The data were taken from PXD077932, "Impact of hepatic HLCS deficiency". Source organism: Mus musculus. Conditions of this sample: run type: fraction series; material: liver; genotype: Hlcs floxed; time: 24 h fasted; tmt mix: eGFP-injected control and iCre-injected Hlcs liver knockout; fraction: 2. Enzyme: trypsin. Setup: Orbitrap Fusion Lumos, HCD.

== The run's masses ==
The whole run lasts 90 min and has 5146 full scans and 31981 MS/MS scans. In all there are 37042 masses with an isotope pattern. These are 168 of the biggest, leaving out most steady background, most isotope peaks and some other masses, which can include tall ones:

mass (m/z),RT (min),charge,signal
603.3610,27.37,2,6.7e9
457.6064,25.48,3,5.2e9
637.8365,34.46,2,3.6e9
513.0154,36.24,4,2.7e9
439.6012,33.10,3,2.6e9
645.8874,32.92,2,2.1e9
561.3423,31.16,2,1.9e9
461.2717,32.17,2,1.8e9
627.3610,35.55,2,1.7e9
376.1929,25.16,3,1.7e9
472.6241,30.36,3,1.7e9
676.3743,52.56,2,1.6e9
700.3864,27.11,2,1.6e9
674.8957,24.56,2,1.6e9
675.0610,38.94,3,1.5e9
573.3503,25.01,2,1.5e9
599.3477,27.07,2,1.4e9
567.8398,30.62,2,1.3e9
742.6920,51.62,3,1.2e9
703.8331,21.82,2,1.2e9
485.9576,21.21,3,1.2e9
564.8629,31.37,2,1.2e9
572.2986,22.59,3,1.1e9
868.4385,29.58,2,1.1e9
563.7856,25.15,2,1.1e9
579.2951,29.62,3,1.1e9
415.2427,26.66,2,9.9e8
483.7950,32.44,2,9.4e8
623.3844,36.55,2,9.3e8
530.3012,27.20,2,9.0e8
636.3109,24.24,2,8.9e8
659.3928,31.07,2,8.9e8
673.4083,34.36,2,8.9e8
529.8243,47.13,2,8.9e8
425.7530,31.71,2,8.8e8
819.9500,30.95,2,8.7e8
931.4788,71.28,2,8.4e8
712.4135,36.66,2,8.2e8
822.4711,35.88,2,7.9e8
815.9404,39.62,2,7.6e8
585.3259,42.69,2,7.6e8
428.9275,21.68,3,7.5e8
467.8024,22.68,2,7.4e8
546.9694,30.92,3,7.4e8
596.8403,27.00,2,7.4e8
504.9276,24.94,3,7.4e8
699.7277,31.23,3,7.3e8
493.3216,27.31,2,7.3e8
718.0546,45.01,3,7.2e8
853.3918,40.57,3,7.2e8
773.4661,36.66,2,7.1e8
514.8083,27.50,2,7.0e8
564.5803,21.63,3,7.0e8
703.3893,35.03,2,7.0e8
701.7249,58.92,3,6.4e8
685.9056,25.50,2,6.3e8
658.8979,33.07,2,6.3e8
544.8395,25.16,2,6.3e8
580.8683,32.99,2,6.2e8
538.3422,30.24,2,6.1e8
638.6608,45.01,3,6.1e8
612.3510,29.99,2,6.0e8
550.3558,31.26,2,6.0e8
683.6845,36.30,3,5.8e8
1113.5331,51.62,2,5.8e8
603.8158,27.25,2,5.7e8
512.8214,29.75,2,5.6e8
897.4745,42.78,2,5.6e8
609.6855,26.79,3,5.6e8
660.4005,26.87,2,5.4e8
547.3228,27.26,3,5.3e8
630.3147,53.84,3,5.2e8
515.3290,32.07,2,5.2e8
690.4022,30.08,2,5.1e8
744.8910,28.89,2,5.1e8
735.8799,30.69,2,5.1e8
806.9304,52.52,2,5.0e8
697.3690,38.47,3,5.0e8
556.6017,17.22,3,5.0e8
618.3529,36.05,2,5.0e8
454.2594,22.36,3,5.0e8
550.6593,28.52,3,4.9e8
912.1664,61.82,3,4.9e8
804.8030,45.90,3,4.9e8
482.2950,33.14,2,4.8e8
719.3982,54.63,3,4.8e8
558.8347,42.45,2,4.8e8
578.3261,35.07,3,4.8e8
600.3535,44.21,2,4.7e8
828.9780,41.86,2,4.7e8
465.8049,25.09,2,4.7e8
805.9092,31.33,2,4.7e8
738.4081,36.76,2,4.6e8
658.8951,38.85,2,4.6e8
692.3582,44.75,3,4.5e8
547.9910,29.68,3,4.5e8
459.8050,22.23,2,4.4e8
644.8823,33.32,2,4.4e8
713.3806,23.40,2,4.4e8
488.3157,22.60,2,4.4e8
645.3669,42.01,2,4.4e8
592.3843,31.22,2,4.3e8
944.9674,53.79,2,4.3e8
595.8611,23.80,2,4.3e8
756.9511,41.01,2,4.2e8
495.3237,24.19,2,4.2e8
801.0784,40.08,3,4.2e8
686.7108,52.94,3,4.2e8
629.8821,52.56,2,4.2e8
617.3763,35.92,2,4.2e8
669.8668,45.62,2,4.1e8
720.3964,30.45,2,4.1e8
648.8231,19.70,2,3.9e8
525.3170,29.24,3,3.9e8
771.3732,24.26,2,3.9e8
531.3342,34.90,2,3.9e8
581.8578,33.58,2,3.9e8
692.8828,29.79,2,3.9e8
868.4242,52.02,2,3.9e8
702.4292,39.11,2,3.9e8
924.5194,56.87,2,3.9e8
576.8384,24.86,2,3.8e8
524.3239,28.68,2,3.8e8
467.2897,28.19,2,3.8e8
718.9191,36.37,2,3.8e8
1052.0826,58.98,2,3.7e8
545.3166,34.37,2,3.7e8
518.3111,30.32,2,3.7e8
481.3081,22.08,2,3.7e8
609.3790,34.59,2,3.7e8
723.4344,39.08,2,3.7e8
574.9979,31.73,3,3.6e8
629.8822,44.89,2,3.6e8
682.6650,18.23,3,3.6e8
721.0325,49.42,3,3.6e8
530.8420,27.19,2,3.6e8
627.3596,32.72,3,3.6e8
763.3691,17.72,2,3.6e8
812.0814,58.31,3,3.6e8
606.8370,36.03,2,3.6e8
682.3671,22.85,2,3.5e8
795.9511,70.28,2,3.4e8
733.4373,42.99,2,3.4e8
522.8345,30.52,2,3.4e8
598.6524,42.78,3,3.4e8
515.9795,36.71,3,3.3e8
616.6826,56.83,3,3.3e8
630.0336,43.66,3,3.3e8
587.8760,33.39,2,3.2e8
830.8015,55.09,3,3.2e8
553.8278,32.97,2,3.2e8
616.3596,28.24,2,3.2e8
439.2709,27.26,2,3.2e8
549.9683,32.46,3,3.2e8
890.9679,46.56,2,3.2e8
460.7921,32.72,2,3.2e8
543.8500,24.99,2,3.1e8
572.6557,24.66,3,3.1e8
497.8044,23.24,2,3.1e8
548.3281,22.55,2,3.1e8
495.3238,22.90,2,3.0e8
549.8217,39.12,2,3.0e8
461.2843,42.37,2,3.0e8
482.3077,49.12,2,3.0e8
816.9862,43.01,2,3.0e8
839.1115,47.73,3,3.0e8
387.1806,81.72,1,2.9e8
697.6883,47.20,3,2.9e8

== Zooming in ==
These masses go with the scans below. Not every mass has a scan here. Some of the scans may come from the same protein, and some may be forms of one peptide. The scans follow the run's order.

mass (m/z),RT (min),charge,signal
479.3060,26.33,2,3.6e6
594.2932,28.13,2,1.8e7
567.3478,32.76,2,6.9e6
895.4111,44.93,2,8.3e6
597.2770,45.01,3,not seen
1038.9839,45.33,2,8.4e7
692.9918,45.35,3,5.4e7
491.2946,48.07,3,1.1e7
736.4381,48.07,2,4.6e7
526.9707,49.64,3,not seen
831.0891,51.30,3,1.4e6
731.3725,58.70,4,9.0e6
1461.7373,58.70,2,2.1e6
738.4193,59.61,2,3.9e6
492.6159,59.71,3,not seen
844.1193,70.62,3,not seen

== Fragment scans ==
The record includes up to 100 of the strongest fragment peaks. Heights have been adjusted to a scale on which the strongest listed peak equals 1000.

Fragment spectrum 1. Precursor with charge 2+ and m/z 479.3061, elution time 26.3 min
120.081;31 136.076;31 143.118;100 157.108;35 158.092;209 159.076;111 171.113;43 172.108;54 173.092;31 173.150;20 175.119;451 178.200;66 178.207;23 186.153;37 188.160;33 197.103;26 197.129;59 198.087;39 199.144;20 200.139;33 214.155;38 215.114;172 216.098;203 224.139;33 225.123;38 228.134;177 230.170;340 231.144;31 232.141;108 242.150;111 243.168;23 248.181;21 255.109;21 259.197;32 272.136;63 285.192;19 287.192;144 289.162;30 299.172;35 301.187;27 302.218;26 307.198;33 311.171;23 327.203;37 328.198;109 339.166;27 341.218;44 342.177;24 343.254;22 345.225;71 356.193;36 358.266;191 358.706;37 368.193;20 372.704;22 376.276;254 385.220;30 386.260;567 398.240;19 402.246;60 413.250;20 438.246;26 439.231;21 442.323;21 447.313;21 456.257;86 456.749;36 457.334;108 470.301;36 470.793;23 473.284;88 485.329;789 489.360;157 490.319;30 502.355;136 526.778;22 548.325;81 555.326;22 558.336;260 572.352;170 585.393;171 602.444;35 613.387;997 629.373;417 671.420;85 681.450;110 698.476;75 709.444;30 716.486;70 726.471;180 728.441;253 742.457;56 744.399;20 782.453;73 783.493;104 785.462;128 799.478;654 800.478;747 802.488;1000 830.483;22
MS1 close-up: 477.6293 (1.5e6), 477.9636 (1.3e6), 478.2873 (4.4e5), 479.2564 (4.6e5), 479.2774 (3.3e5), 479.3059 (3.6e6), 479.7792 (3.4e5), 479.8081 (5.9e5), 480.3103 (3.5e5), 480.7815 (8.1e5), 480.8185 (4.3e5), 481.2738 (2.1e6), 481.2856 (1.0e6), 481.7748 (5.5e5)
Proposed peptides: {"[+229.1629]-GVVQLGR": "high, 99%"}
Protein: Complement component C9 (C9, P06683)
Explained peaks:
157.11: y1-H2O
158.09: y1-NH3
175.12: y1
215.11: y2-NH3
230.17: whole tag
232.14: y2
259.20: a1
287.19: b1
299.17: internal QLG
327.20: internal VVQ
328.20: y3-NH3
341.22: internal VQL
345.23: y3
358.27: a2
386.26: b2
398.24: internal VQLG
456.26: y4-NH3
457.33: a3
470.30: precursor-H2O^2+
470.79: precursor-NH3^2+
473.28: y4
485.33: b3
555.33: y5-NH3
572.35: y5
585.39: a4
613.39: b4
671.42: y6
698.48: a5
709.44: b5-NH3
726.47: b5
783.49: b6

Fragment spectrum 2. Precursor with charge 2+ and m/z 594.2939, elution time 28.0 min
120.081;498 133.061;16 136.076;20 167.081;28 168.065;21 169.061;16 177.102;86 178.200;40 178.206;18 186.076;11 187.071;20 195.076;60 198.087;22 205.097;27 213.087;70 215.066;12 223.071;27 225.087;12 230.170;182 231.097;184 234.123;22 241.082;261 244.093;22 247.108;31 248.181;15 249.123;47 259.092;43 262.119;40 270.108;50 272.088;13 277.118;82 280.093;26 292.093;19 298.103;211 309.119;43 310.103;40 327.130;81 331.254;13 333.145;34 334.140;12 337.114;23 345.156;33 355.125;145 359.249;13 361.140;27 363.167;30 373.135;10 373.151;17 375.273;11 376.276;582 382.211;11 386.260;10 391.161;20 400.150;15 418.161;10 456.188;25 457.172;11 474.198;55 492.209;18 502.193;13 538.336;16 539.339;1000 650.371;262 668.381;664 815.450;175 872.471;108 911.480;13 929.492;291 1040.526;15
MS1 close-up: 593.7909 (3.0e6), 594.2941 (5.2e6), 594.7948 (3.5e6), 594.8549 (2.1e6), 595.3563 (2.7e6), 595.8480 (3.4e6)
Proposed peptides: {"EEGGFEYK[+229.1629]": "high, 99%"}
Protein: Coatomer subunit gamma-1 (Copg1, Q9QZE5)
Explained peaks:
120.08: F immonium
136.08: Y immonium
169.06: internal EG-H2O
177.10: internal GF-CO
187.07: internal EG
205.10: internal GF
230.17: whole tag
231.10: a2
241.08: b2-H2O
244.09: internal EGG
249.12: internal FE-CO
259.09: b2
262.12: internal GGF
277.12: internal FE
298.10: b3-H2O
334.14: internal GFE
355.13: b4-H2O
359.25: y1-NH3
373.14: b4
376.28: y1
391.16: internal EGGF
502.19: b5-H2O
539.34: y2
650.37: y3-H2O
668.38: y3
815.45: y4
872.47: y5
911.48: y6-H2O
929.49: y6
1040.53: y7-H2O

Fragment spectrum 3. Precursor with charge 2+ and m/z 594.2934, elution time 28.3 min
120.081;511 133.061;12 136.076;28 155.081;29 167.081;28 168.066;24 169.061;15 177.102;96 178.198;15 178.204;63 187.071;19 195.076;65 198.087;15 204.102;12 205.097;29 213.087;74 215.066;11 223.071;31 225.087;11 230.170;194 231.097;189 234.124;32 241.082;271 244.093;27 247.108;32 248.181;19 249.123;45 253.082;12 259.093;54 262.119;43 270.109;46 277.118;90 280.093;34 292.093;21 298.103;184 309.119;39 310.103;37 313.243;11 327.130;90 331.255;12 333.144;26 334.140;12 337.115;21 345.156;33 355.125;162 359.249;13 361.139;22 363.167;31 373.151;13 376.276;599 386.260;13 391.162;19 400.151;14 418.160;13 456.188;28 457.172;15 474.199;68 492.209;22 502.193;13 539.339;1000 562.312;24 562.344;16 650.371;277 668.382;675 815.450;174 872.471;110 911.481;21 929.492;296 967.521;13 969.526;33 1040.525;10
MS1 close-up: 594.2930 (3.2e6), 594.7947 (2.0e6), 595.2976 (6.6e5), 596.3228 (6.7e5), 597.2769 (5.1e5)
Same precursor as scan 2 and at about the same time. The peaks in common include scan 2's b2, y1, y2, y3, y4, y5 and y6.
Proposed peptides: {"EEGGFEYK[+229.1629]": "high, 99%"}
Protein: Coatomer subunit gamma-1 (Copg1, Q9QZE5)
Explained peaks:
120.08: F immonium
136.08: Y immonium
169.06: internal EG-H2O
177.10: internal GF-CO
187.07: internal EG
205.10: internal GF
230.17: whole tag
231.10: a2
241.08: b2-H2O
244.09: internal EGG
249.12: internal FE-CO
259.09: b2
262.12: internal GGF
277.12: internal FE
298.10: b3-H2O
334.14: internal GFE
355.13: b4-H2O
359.25: y1-NH3
376.28: y1
391.16: internal EGGF
502.19: b5-H2O
539.34: y2
650.37: y3-H2O
668.38: y3
815.45: y4
872.47: y5
911.48: y6-H2O
929.49: y6
1040.53: y7-H2O

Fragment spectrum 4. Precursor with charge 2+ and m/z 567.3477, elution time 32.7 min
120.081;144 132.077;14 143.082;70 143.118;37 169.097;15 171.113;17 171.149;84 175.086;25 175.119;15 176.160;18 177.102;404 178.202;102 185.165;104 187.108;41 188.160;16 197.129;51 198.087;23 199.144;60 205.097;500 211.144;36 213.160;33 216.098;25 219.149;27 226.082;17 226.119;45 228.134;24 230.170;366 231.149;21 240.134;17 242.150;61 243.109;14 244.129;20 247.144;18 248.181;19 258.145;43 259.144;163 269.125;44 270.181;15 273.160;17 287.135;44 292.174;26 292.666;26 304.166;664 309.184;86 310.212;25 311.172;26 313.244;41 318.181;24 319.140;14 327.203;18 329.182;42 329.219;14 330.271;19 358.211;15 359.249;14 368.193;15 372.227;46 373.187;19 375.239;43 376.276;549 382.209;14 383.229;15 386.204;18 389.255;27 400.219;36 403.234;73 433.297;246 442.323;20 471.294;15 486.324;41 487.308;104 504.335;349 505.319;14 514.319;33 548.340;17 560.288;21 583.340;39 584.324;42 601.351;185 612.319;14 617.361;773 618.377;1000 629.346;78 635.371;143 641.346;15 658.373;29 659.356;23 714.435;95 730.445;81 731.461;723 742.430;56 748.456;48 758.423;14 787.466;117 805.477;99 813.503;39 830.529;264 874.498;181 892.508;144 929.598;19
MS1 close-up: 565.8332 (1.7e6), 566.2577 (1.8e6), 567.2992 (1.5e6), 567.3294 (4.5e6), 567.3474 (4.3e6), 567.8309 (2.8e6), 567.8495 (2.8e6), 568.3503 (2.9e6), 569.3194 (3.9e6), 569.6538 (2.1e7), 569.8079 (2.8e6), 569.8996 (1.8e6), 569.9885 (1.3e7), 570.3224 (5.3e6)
Proposed peptides: {"GFVVINQK[+229.1629]": "high, 99%"}
Protein: T-complex protein 1 subunit zeta (Cct6a, P80317) (or a close relative)
Explained peaks:
120.08: F immonium
171.15: internal VV-CO
177.10: a2
185.17: internal VI-CO
199.14: internal VV
205.10: b2
213.16: internal VI
219.15: internal FV-CO
228.13: internal IN
230.17: whole tag
243.11: internal NQ
247.14: internal FV
304.17: b3
327.20: internal VIN
359.25: y1-NH3
375.24: a4
376.28: y1
403.23: b4
486.32: y2-H2O
487.31: y2-NH3
504.34: y2
601.35: y3-NH3
618.38: y3
714.44: y4-NH3
731.46: y4
758.42: b7
813.50: y5-NH3
830.53: y5
929.60: y6

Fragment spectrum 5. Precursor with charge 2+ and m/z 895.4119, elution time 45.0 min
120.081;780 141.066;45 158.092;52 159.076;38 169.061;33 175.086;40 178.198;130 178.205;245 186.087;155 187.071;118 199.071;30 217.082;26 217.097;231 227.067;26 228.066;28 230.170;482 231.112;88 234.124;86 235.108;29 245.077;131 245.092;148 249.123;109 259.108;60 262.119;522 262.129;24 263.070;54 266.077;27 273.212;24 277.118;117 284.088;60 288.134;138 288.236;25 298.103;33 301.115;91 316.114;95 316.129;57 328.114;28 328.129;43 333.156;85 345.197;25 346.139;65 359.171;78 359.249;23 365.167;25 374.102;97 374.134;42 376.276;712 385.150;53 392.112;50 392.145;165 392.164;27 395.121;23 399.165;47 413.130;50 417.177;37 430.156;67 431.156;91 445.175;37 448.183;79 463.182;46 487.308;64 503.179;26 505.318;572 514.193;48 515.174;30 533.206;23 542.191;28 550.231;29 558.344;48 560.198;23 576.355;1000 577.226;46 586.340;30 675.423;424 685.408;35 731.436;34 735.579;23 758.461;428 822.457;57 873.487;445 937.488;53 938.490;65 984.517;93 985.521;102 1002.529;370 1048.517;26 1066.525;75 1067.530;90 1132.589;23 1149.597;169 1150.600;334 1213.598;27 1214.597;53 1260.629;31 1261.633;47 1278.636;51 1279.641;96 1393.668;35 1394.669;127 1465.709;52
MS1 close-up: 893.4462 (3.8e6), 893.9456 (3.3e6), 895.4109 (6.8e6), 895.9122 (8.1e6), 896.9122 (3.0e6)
Proposed peptides: {"FNADEFEDM[+15.9949]VAEK[+229.1629]": "high, 99%"}
Protein: Large ribosomal subunit protein uL16 (Rpl10, Q6ZWV3)
Explained peaks:
120.08: F immonium
158.09: internal NA-CO
159.08: internal AD-CO
186.09: internal NA
187.07: internal AD
217.08: internal DE-CO
227.07: internal DE-H2O
230.17: whole tag
234.12: a2
245.08: internal DE
245.09: b2-NH3
249.12: internal EF-CO
259.11: internal EF-H2O
262.12: b2
263.07: internal DM[+15.9949]
277.12: internal EF
298.10: internal ADE-H2O
301.12: internal NAD
316.11: internal ADE
316.13: b3-NH3
333.16: b3
359.25: y1-NH3
374.10: internal EDM[+15.9949]-H2O
374.13: internal DEF-H2O
376.28: y1
392.11: internal EDM[+15.9949]
392.15: internal DEF
430.16: internal NADE
431.16: b4-NH3
448.18: b4
463.18: internal ADEF
487.31: y2-H2O
505.32: y2
558.34: y3-H2O
560.20: b5-NH3
576.36: y3
577.23: b5
675.42: y4
758.46: y5-CH4SO
822.46: y5
873.49: y6-CH4SO
937.49: y6
1002.53: y7-CH4SO
1048.52: y7-H2O
1066.53: y7
1067.53: y7 iso1
1149.60: y8-CH4SO
1213.60: y8
1278.64: y9-CH4SO
1393.67: y10-CH4SO

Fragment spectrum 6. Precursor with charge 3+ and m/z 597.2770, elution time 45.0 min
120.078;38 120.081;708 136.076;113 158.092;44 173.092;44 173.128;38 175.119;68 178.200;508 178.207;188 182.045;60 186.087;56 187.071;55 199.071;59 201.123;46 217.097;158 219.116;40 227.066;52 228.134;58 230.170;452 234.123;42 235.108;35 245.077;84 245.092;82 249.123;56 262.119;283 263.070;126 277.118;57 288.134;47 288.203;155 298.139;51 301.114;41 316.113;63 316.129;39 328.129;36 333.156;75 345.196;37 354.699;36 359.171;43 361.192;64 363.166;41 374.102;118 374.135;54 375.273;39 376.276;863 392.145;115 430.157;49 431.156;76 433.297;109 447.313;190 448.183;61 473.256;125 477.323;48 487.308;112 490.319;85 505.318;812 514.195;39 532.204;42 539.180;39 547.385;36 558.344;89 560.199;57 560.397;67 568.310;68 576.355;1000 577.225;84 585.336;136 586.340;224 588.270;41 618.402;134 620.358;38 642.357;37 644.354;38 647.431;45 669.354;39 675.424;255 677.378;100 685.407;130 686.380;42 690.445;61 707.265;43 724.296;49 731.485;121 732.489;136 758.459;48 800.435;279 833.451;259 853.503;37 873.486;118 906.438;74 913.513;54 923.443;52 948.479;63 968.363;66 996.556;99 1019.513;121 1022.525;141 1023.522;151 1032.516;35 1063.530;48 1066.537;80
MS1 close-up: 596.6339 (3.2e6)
Same neutral mass as scan 5, in a different charge state and at about the same time. Shared peaks include scan 5's b3, b4, b5, y1, y2, y3, y4 and y7.
Proposed peptides: {"FNADEFEDM[+15.9949]VAEK[+229.1629]": "high, 99%"}
Protein: Large ribosomal subunit protein uL16 (Rpl10, Q6ZWV3)
Explained peaks:
120.08: F immonium
158.09: internal NA-CO
186.09: internal NA
187.07: internal AD
227.07: internal DE-H2O
230.17: whole tag
234.12: a2
245.08: internal DE
245.09: b2-NH3
249.12: internal EF-CO
262.12: b2
263.07: internal DM[+15.9949]
277.12: internal EF
301.11: internal NAD
316.11: internal ADE
316.13: b3-NH3
333.16: b3
374.14: internal DEF-H2O
376.28: y1
392.15: internal DEF
430.16: internal NADE
431.16: b4-NH3
448.18: b4
487.31: y2-H2O
505.32: y2
539.18: internal FEDM[+15.9949]
558.34: y3-H2O
560.20: b5-NH3
576.36: y3
577.23: b5
675.42: y4
707.27: b6-NH3
724.30: b6
758.46: y5-CH4SO
873.49: y6-CH4SO
968.36: b8
1066.54: y7

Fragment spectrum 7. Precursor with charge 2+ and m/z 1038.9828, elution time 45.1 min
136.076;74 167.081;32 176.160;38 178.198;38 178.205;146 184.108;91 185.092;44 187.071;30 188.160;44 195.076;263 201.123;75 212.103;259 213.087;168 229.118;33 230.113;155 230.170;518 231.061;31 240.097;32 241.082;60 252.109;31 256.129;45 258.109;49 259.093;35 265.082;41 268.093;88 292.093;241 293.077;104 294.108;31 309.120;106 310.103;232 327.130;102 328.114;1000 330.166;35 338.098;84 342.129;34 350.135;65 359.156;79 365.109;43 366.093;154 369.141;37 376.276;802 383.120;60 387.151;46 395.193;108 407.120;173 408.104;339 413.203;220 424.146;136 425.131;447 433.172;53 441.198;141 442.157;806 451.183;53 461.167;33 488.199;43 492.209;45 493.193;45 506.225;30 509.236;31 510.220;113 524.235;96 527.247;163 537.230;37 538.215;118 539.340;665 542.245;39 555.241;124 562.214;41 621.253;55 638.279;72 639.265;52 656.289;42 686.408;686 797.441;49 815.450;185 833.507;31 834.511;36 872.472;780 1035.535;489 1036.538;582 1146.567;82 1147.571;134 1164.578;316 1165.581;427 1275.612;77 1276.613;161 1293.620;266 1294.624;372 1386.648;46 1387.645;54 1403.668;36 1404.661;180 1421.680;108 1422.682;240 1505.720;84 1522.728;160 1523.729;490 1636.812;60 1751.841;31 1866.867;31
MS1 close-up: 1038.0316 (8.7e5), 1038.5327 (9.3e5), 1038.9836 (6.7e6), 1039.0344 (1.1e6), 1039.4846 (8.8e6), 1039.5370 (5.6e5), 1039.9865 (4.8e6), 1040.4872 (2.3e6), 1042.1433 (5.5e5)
Proposed peptides: {"NPDDITQEEYGEFYK[+229.1629]": "high, 99%"}
Protein: Heat shock protein HSP 90-beta (Hsp90ab1, P11499)
Explained peaks:
136.08: Y immonium
184.11: a2
185.09: internal PD-CO
187.07: internal GE
195.08: b2-NH3
201.12: internal DI-CO
212.10: b2
213.09: internal PD
229.12: internal DI
230.11: internal TQ
230.17: whole tag
231.06: internal DD
240.10: internal QE-H2O
241.08: internal EE-H2O
258.11: internal QE
259.09: internal EE
309.12: b3-H2O
310.10: b3-NH3
327.13: b3
328.11: internal PDD
330.17: internal DIT
350.14: internal EYG
359.16: internal TQE
369.14: internal QEE-H2O
376.28: y1
387.15: internal QEE
424.15: b4-H2O
425.13: b4-NH3
441.20: internal PDDI
442.16: b4
488.20: internal TQEE
527.25: a5
537.23: b5-H2O
538.22: b5-NH3
539.34: y2
542.25: internal PDDIT
555.24: b5
638.28: b6-H2O
639.27: b6-NH3
656.29: b6
686.41: y3
797.44: y4-H2O
815.45: y4
872.47: y5
1035.54: y6
1036.54: y6 iso1
1146.57: y7-H2O
1164.58: y7
1165.58: y7 iso1
1275.61: y8-H2O
1293.62: y8
1294.62: y8 iso1
1403.67: y9-H2O
1404.66: y9-NH3
1421.68: y9
1522.73: y10

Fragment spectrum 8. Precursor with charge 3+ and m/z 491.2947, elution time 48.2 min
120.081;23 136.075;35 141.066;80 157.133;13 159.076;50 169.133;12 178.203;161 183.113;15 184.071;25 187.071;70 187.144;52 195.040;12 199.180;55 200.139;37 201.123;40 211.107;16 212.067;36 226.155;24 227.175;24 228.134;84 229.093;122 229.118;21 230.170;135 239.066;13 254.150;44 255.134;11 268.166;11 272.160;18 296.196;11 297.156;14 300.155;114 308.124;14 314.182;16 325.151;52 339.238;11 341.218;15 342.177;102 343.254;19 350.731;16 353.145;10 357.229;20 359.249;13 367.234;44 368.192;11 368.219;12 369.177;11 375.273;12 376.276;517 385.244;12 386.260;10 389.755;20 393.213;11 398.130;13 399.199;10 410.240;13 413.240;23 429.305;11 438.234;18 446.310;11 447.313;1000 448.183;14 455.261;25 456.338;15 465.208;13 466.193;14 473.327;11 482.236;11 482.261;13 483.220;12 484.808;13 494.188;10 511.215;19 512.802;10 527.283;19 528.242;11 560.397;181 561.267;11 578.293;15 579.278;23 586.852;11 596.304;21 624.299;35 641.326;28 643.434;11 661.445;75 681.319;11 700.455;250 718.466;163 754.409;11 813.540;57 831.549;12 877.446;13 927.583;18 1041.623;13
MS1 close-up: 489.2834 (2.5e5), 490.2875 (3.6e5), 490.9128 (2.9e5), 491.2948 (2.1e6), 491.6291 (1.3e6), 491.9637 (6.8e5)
Proposed peptides: {"ADLINNLGTIAK[+229.1629]": "high, 99%"}
Protein: Heat shock protein HSP 90-beta (Hsp90ab1, P11499) (or a close relative)
Explained peaks:
159.08: a2
187.07: b2
199.18: internal LI-CO
200.14: internal IN-CO
201.12: internal DL-CO
227.18: internal LI
228.13: internal IN
229.09: internal NN
229.12: internal DL
230.17: whole tag
272.16: a3
300.16: b3
341.22: internal LIN
342.18: internal INN
350.73: y5-H2O^2+
359.25: y1-NH3
376.28: y1
385.24: a4
399.20: internal NNLG
413.24: b4
429.31: y2-H2O
447.31: y2
455.26: internal LINN
527.28: b5
560.40: y3
624.30: b6-NH3
641.33: b6
643.43: y4-H2O
661.45: y4
700.46: y5-H2O
718.47: y5
754.41: b7
813.54: y6-H2O
831.55: y6
927.58: y7-H2O
1041.62: y8-H2O

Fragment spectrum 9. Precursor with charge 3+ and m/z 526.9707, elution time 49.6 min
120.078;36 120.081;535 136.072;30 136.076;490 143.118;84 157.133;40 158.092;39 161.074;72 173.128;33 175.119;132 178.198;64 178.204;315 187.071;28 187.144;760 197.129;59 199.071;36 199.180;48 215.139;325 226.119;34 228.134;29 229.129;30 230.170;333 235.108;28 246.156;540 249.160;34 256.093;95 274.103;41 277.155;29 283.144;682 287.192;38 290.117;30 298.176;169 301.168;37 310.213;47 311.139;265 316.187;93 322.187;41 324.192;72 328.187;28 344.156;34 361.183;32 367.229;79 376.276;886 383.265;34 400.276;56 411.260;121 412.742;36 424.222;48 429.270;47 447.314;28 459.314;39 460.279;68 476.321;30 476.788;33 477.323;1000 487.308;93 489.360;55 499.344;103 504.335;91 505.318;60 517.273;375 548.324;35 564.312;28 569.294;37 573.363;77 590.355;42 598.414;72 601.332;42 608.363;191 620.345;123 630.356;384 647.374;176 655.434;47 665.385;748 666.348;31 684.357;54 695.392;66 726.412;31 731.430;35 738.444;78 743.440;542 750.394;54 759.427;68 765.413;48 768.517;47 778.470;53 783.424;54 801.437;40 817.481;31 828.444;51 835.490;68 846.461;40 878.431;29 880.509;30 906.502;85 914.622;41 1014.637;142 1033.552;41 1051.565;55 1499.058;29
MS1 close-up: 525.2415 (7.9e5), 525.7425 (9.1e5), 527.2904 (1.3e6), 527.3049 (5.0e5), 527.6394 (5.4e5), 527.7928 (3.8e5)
Proposed peptides: {"TLTIVDTGIGMTK[+229.1629]": "low, 50%", "TLTLVDTGIGMTK[+229.1629]": "low, 50%"}
I/L variants: identical fragment masses.
Protein: Heat shock protein HSP 90-beta (Hsp90ab1, P11499) (or a close relative)
Explained peaks for the leading candidate:
187.14: a2
197.13: b2-H2O
215.14: b2
228.13: internal GIG
230.17: whole tag
256.09: internal DTG-H2O
274.10: internal DTG
290.12: internal GMT
298.18: b3-H2O
316.19: b3
324.19: y4-H2O^2+
328.19: internal IVD
376.28: y1
411.26: b4-H2O
429.27: b4
459.31: y2-H2O
477.32: y2
590.36: y3-H2O
608.36: y3
647.37: y4-H2O
665.39: y4
778.47: y5
783.42: b8-H2O
801.44: b8
817.48: y6-H2O
835.49: y6
1033.55: y8-H2O
1051.57: y8

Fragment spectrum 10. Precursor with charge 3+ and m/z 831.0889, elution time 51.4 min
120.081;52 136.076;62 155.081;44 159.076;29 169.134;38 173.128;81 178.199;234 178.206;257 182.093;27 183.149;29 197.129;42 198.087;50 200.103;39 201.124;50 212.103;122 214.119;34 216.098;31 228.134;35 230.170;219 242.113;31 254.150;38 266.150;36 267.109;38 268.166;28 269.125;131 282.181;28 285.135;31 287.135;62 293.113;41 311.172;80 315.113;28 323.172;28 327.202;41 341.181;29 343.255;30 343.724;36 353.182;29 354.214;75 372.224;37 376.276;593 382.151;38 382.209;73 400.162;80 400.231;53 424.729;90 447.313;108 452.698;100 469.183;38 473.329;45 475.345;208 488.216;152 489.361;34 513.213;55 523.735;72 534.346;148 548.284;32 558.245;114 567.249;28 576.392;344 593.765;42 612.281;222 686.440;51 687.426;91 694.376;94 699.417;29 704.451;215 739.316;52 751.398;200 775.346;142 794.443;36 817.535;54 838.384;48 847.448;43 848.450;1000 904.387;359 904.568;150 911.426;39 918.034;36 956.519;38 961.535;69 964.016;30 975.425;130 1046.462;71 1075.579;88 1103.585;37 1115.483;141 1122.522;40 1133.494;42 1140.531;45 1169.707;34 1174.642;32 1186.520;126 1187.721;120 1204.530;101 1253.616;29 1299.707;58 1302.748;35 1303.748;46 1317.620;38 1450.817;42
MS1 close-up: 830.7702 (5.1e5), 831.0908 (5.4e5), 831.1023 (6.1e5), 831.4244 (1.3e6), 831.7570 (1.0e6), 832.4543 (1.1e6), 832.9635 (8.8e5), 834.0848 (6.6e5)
Proposed peptides: {"HEM[+15.9949]VVYEAASAIVNLPGC[+57.0215]SAK[+229.1629]": "high, 99%"}
Protein: Coatomer subunit gamma-1 (Copg1, Q9QZE5)
Explained peaks:
136.08: Y immonium
155.08: internal PG
159.08: internal AS
214.12: internal VN
228.13: internal NL
230.17: whole tag
267.11: b2
268.17: internal LPG
293.11: internal YE
315.11: internal PGC[+57.0215]
327.20: internal IVN
376.28: y1
382.21: internal NLPG
424.73: y6^2+
447.31: y2
452.70: b7^2+
488.22: b8^2+
513.21: b4
523.74: b9^2+
534.35: y3
548.28: b5-CH4SO
558.25: b10-H2O^2+
567.25: b10^2+
593.77: b11-H2O^2+
612.28: b5
694.38: y4
751.40: y5
775.35: b6
794.44: y14^2+
848.45: y6
904.39: b7
911.43: b8-CH4SO
961.54: y7
975.43: b8
1046.46: b9
1075.58: y8
1115.48: b10-H2O
1133.49: b10
1140.53: b11-CH4SO
1174.64: y9
1186.52: b11-H2O
1204.53: b11
1253.62: b12-CH4SO
1317.62: b12

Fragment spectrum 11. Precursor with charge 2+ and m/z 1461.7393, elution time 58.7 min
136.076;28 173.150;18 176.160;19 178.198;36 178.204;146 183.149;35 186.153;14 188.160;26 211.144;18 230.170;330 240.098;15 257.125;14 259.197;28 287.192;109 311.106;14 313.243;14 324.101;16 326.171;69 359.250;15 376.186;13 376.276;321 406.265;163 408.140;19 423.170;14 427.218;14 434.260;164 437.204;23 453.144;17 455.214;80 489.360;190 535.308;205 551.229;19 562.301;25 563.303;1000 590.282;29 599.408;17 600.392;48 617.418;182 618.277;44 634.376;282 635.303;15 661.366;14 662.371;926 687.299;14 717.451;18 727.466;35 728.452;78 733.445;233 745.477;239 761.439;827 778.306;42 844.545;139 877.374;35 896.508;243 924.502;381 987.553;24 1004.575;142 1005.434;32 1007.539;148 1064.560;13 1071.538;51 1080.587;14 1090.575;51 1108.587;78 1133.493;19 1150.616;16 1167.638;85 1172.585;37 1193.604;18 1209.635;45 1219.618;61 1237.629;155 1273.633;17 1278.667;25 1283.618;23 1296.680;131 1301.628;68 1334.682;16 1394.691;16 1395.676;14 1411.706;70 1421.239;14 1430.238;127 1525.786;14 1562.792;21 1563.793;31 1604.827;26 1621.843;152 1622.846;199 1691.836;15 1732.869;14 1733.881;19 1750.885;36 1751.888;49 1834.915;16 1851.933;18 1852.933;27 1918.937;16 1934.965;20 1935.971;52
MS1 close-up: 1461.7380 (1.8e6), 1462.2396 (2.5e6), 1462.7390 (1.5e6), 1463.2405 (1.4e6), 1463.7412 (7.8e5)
Proposed peptides: {"[+229.1629]-GFEVVYM[+15.9949]TEPIDEYC[+57.0215]VQQLK[+229.1629]": "high, 99%"}
Protein: Heat shock protein HSP 90-beta (Hsp90ab1, P11499)
Explained peaks:
136.08: Y immonium
183.15: internal PI-CO
211.14: internal PI
230.17: whole tag
257.13: internal QQ
259.20: a1
287.19: b1
311.11: internal YM[+15.9949]
324.10: internal YC[+57.0215]
326.17: internal PID
359.25: y1-NH3
376.19: internal FEV
376.28: y1
406.27: a2
408.14: internal DEY
423.17: internal YC[+57.0215]V
434.26: b2
453.14: internal EYC[+57.0215]
455.21: internal EPID
489.36: y2
535.31: a3
551.23: internal YC[+57.0215]VQ
563.30: b3
599.41: y3-H2O
600.39: y3-NH3
617.42: y3
618.28: internal PIDEY
634.38: a4
662.37: b4
727.47: y4-H2O
728.45: y4-NH3
733.45: a5
745.48: y4
761.44: b5
778.31: internal PIDEYC[+57.0215]
844.55: y5
896.51: a6
924.50: b6
987.55: y6-NH3
1004.58: y6
1007.54: b7-CH4SO
1071.54: b7
1108.59: b8-CH4SO
1150.62: y7-NH3
1167.64: y7
1172.59: b8
1237.63: b9-CH4SO
1273.63: a9
1278.67: y8-H2O
1283.62: b9-H2O
1296.68: y8
1301.63: b9
1334.68: b10-CH4SO
1394.69: y9-NH3
1411.71: y9
1562.79: b12-CH4SO
1563.79: b12-CH4SO iso1
1604.83: y11-NH3
1621.84: y11
1622.85: y11 iso1
1691.84: b13-CH4SO
1732.87: y12-H2O
1733.88: y12-H2O iso1
1750.89: y12
1751.89: y12 iso1
1834.92: y13-NH3
1851.93: y13
1852.93: y13 iso1
1934.97: y14-CH4SO

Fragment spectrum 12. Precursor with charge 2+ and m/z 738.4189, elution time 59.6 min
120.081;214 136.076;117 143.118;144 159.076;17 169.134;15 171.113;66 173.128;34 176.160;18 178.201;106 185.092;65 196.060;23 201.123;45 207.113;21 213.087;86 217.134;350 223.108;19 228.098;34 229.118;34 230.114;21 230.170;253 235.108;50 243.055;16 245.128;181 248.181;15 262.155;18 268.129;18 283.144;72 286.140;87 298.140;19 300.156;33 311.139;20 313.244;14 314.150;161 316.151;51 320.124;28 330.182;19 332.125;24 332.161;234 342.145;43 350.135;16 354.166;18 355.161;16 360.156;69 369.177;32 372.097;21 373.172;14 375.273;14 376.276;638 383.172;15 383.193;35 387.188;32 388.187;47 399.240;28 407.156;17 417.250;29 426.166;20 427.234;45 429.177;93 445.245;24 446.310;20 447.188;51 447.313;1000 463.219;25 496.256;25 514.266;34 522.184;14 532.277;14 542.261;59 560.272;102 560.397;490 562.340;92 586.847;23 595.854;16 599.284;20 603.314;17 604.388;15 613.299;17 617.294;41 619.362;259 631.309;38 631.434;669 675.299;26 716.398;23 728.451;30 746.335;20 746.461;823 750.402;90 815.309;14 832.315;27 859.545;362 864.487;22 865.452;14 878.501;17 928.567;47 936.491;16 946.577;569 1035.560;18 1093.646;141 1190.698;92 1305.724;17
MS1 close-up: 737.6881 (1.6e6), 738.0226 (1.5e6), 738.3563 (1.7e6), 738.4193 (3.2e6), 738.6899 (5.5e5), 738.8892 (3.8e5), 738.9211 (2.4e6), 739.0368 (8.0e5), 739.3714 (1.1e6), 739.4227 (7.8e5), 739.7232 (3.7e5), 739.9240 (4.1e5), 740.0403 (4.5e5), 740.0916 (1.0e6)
Proposed peptides: {"GIDPFSLDALAK[+229.1629]": "high, 99%"}
Protein: T-complex protein 1 subunit zeta (Cct6a, P80317)
Explained peaks:
120.08: F immonium
143.12: a2
171.11: b2
173.13: internal SL-CO
185.09: internal DP-CO
201.12: internal SL
207.11: internal FS-CO
213.09: internal DP
217.13: internal PF-CO
229.12: internal ID
230.17: whole tag
235.11: internal FS
245.13: internal PF
268.13: b3-H2O
286.14: b3
298.14: internal SLD-H2O
300.16: internal LDA
314.15: internal PFS-H2O
316.15: internal SLD
332.16: internal PFS
360.16: internal DPF
376.28: y1
383.19: b4
387.19: internal SLDA
445.25: internal PFSL
447.19: internal DPFS
447.31: y2
463.22: internal FSLD
560.27: internal PFSLD
560.40: y3
586.85: y9-H2O^2+
595.85: y9^2+
599.28: b6-H2O
617.29: b6
631.31: internal PFSLDA
631.43: y4
728.45: y5-H2O
746.46: y5
859.55: y6
928.57: y7-H2O
946.58: y7
1093.65: y8
1190.70: y9
1305.72: y10

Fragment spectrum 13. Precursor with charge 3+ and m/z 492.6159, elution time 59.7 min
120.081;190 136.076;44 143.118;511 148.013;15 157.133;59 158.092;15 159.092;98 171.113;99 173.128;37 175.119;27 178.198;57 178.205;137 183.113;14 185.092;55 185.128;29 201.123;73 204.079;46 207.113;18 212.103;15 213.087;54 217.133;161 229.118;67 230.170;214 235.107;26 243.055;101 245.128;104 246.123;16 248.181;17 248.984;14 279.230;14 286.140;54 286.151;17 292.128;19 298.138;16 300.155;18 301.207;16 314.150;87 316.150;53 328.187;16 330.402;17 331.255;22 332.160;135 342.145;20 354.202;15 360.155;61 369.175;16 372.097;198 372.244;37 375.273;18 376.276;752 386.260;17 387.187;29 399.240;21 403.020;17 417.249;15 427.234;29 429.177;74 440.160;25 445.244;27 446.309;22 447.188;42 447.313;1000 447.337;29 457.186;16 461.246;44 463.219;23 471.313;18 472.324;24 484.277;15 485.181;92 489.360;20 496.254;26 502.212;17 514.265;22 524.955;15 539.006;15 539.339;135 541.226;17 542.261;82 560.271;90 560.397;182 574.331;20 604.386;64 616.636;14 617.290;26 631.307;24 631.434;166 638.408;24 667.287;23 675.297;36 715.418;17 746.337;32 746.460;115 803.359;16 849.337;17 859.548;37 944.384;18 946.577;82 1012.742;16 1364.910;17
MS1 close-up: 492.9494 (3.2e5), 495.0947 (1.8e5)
The same neutral mass as scan 12, at another charge and at about the same time. The peaks in common include that scan's b6, y1, y2, y3, y4, y5, y6 and y7.
Proposed peptides: {"GIDPFSLDALAK[+229.1629]": "high, 99%"}
Protein: T-complex protein 1 subunit zeta (Cct6a, P80317)
Explained peaks:
120.08: F immonium
143.12: a2
157.13: internal AL-CO
171.11: b2
173.13: internal SL-CO
183.11: internal SL-H2O
185.09: internal DP-CO
185.13: internal AL
201.12: internal SL
207.11: internal FS-CO
213.09: internal DP
217.13: internal PF-CO
229.12: internal ID
230.17: whole tag
235.11: internal FS
245.13: internal PF
286.14: b3
298.14: internal SLD-H2O
300.16: internal LDA
314.15: internal PFS-H2O
316.15: internal SLD
332.16: internal PFS
360.16: internal DPF
376.28: y1
387.19: internal SLDA
445.24: internal PFSL
447.19: internal DPFS
447.31: y2
463.22: internal FSLD
560.27: internal PFSLD
560.40: y3
617.29: b6
631.31: internal PFSLDA
631.43: y4
746.46: y5
859.55: y6
946.58: y7

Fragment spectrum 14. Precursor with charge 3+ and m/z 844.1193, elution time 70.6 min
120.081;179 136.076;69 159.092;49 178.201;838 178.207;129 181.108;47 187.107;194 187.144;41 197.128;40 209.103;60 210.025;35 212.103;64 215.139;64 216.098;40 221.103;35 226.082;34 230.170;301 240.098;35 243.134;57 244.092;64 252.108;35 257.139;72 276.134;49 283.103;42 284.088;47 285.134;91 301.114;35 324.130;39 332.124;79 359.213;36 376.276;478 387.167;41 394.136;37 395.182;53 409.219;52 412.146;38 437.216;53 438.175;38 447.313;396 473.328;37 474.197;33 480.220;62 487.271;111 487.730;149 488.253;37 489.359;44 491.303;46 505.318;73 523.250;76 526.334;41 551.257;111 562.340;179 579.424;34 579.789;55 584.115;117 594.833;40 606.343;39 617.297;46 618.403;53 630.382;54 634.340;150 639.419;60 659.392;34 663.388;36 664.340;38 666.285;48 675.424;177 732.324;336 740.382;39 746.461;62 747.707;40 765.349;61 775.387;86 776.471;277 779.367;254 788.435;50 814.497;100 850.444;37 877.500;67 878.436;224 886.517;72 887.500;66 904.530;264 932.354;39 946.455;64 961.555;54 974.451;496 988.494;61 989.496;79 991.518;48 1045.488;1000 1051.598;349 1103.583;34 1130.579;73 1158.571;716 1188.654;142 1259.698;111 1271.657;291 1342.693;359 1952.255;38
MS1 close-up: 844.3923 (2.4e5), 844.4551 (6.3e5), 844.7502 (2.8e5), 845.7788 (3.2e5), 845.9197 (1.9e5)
Proposed peptides: {"[+229.1629]-EEEDLEALIAHFQTLDAK[+229.1629]": "high, 99%"}
Protein: Kelch domain-containing protein 4 (Klhdc4, Q921I2)
Explained peaks:
120.08: F immonium
181.11: internal AH-CO
187.14: internal TL-CO
197.13: internal TL-H2O
209.10: internal AH
215.14: internal TL
230.17: whole tag
243.13: internal LE
257.14: internal HF-CO
276.13: internal FQ
285.13: internal HF
359.21: b1
376.28: y1
447.31: y2
488.25: b2
562.34: y3
594.83: y8^2+
617.30: b3
675.42: y4
732.32: b4
740.38: b11^2+
776.47: y5
886.52: y6-H2O
887.50: y6-NH3
904.53: y6
946.46: a6
974.45: b6
1045.49: b7
1051.60: y7
1130.58: a8
1158.57: b8
1188.65: y8
1259.70: y9
1271.66: b9
1342.69: b10

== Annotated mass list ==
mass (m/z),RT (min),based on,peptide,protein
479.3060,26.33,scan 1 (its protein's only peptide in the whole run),[+229.1629]-GVVQLGR,C9 (rests on one peptide)
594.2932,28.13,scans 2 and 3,EEGGFEYK[+229.1629],Copg1
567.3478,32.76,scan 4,GFVVINQK[+229.1629],Cct6a (or a close relative)
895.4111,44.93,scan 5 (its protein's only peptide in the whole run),FNADEFEDM[+15.9949]VAEK[+229.1629],Rpl10 (rests on one peptide)
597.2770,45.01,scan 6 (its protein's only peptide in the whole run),FNADEFEDM[+15.9949]VAEK[+229.1629],Rpl10 (rests on one peptide)
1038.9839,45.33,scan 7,NPDDITQEEYGEFYK[+229.1629],Hsp90ab1
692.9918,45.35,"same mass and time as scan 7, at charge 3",NPDDITQEEYGEFYK[+229.1629],Hsp90ab1
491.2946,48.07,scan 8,ADLINNLGTIAK[+229.1629],Hsp90ab1 (or a close relative)
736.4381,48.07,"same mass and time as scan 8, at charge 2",ADLINNLGTIAK[+229.1629],Hsp90ab1 (or a close relative)
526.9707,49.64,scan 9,TLTIVDTGIGMTK[+229.1629] (I or L uncertain),Hsp90ab1 (or a close relative)
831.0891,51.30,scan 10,HEM[+15.9949]VVYEAASAIVNLPGC[+57.0215]SAK[+229.1629],Copg1
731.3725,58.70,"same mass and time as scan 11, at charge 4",[+229.1629]-GFEVVYM[+15.9949]TEPIDEYC[+57.0215]VQQLK[+229.1629],Hsp90ab1
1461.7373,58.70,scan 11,[+229.1629]-GFEVVYM[+15.9949]TEPIDEYC[+57.0215]VQQLK[+229.1629],Hsp90ab1
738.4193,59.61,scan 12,GIDPFSLDALAK[+229.1629],Cct6a
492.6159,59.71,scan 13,GIDPFSLDALAK[+229.1629],Cct6a
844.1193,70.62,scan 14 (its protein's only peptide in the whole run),[+229.1629]-EEEDLEALIAHFQTLDAK[+229.1629],Klhdc4 (rests on one peptide)

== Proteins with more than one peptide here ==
- Scans 2, 3 and 10: 2 peptides of Coatomer subunit gamma-1 (Copg1, Q9QZE5). These scans cover residues 263-283 and 407-414 of its 874 residues.
- Scans 4, 12 and 13: 2 peptides of T-complex protein 1 subunit zeta (Cct6a, P80317). These scans cover residues 288-307 of its 531 residues. 1 of the peptides could also come from a close relative.
- Scans 7, 8, 9 and 11: 4 peptides of Heat shock protein HSP 90-beta (Hsp90ab1, P11499). These scans cover residues 83-107, 292-306 and 507-526 of its 724 residues. 2 of the peptides could also come from a close relative.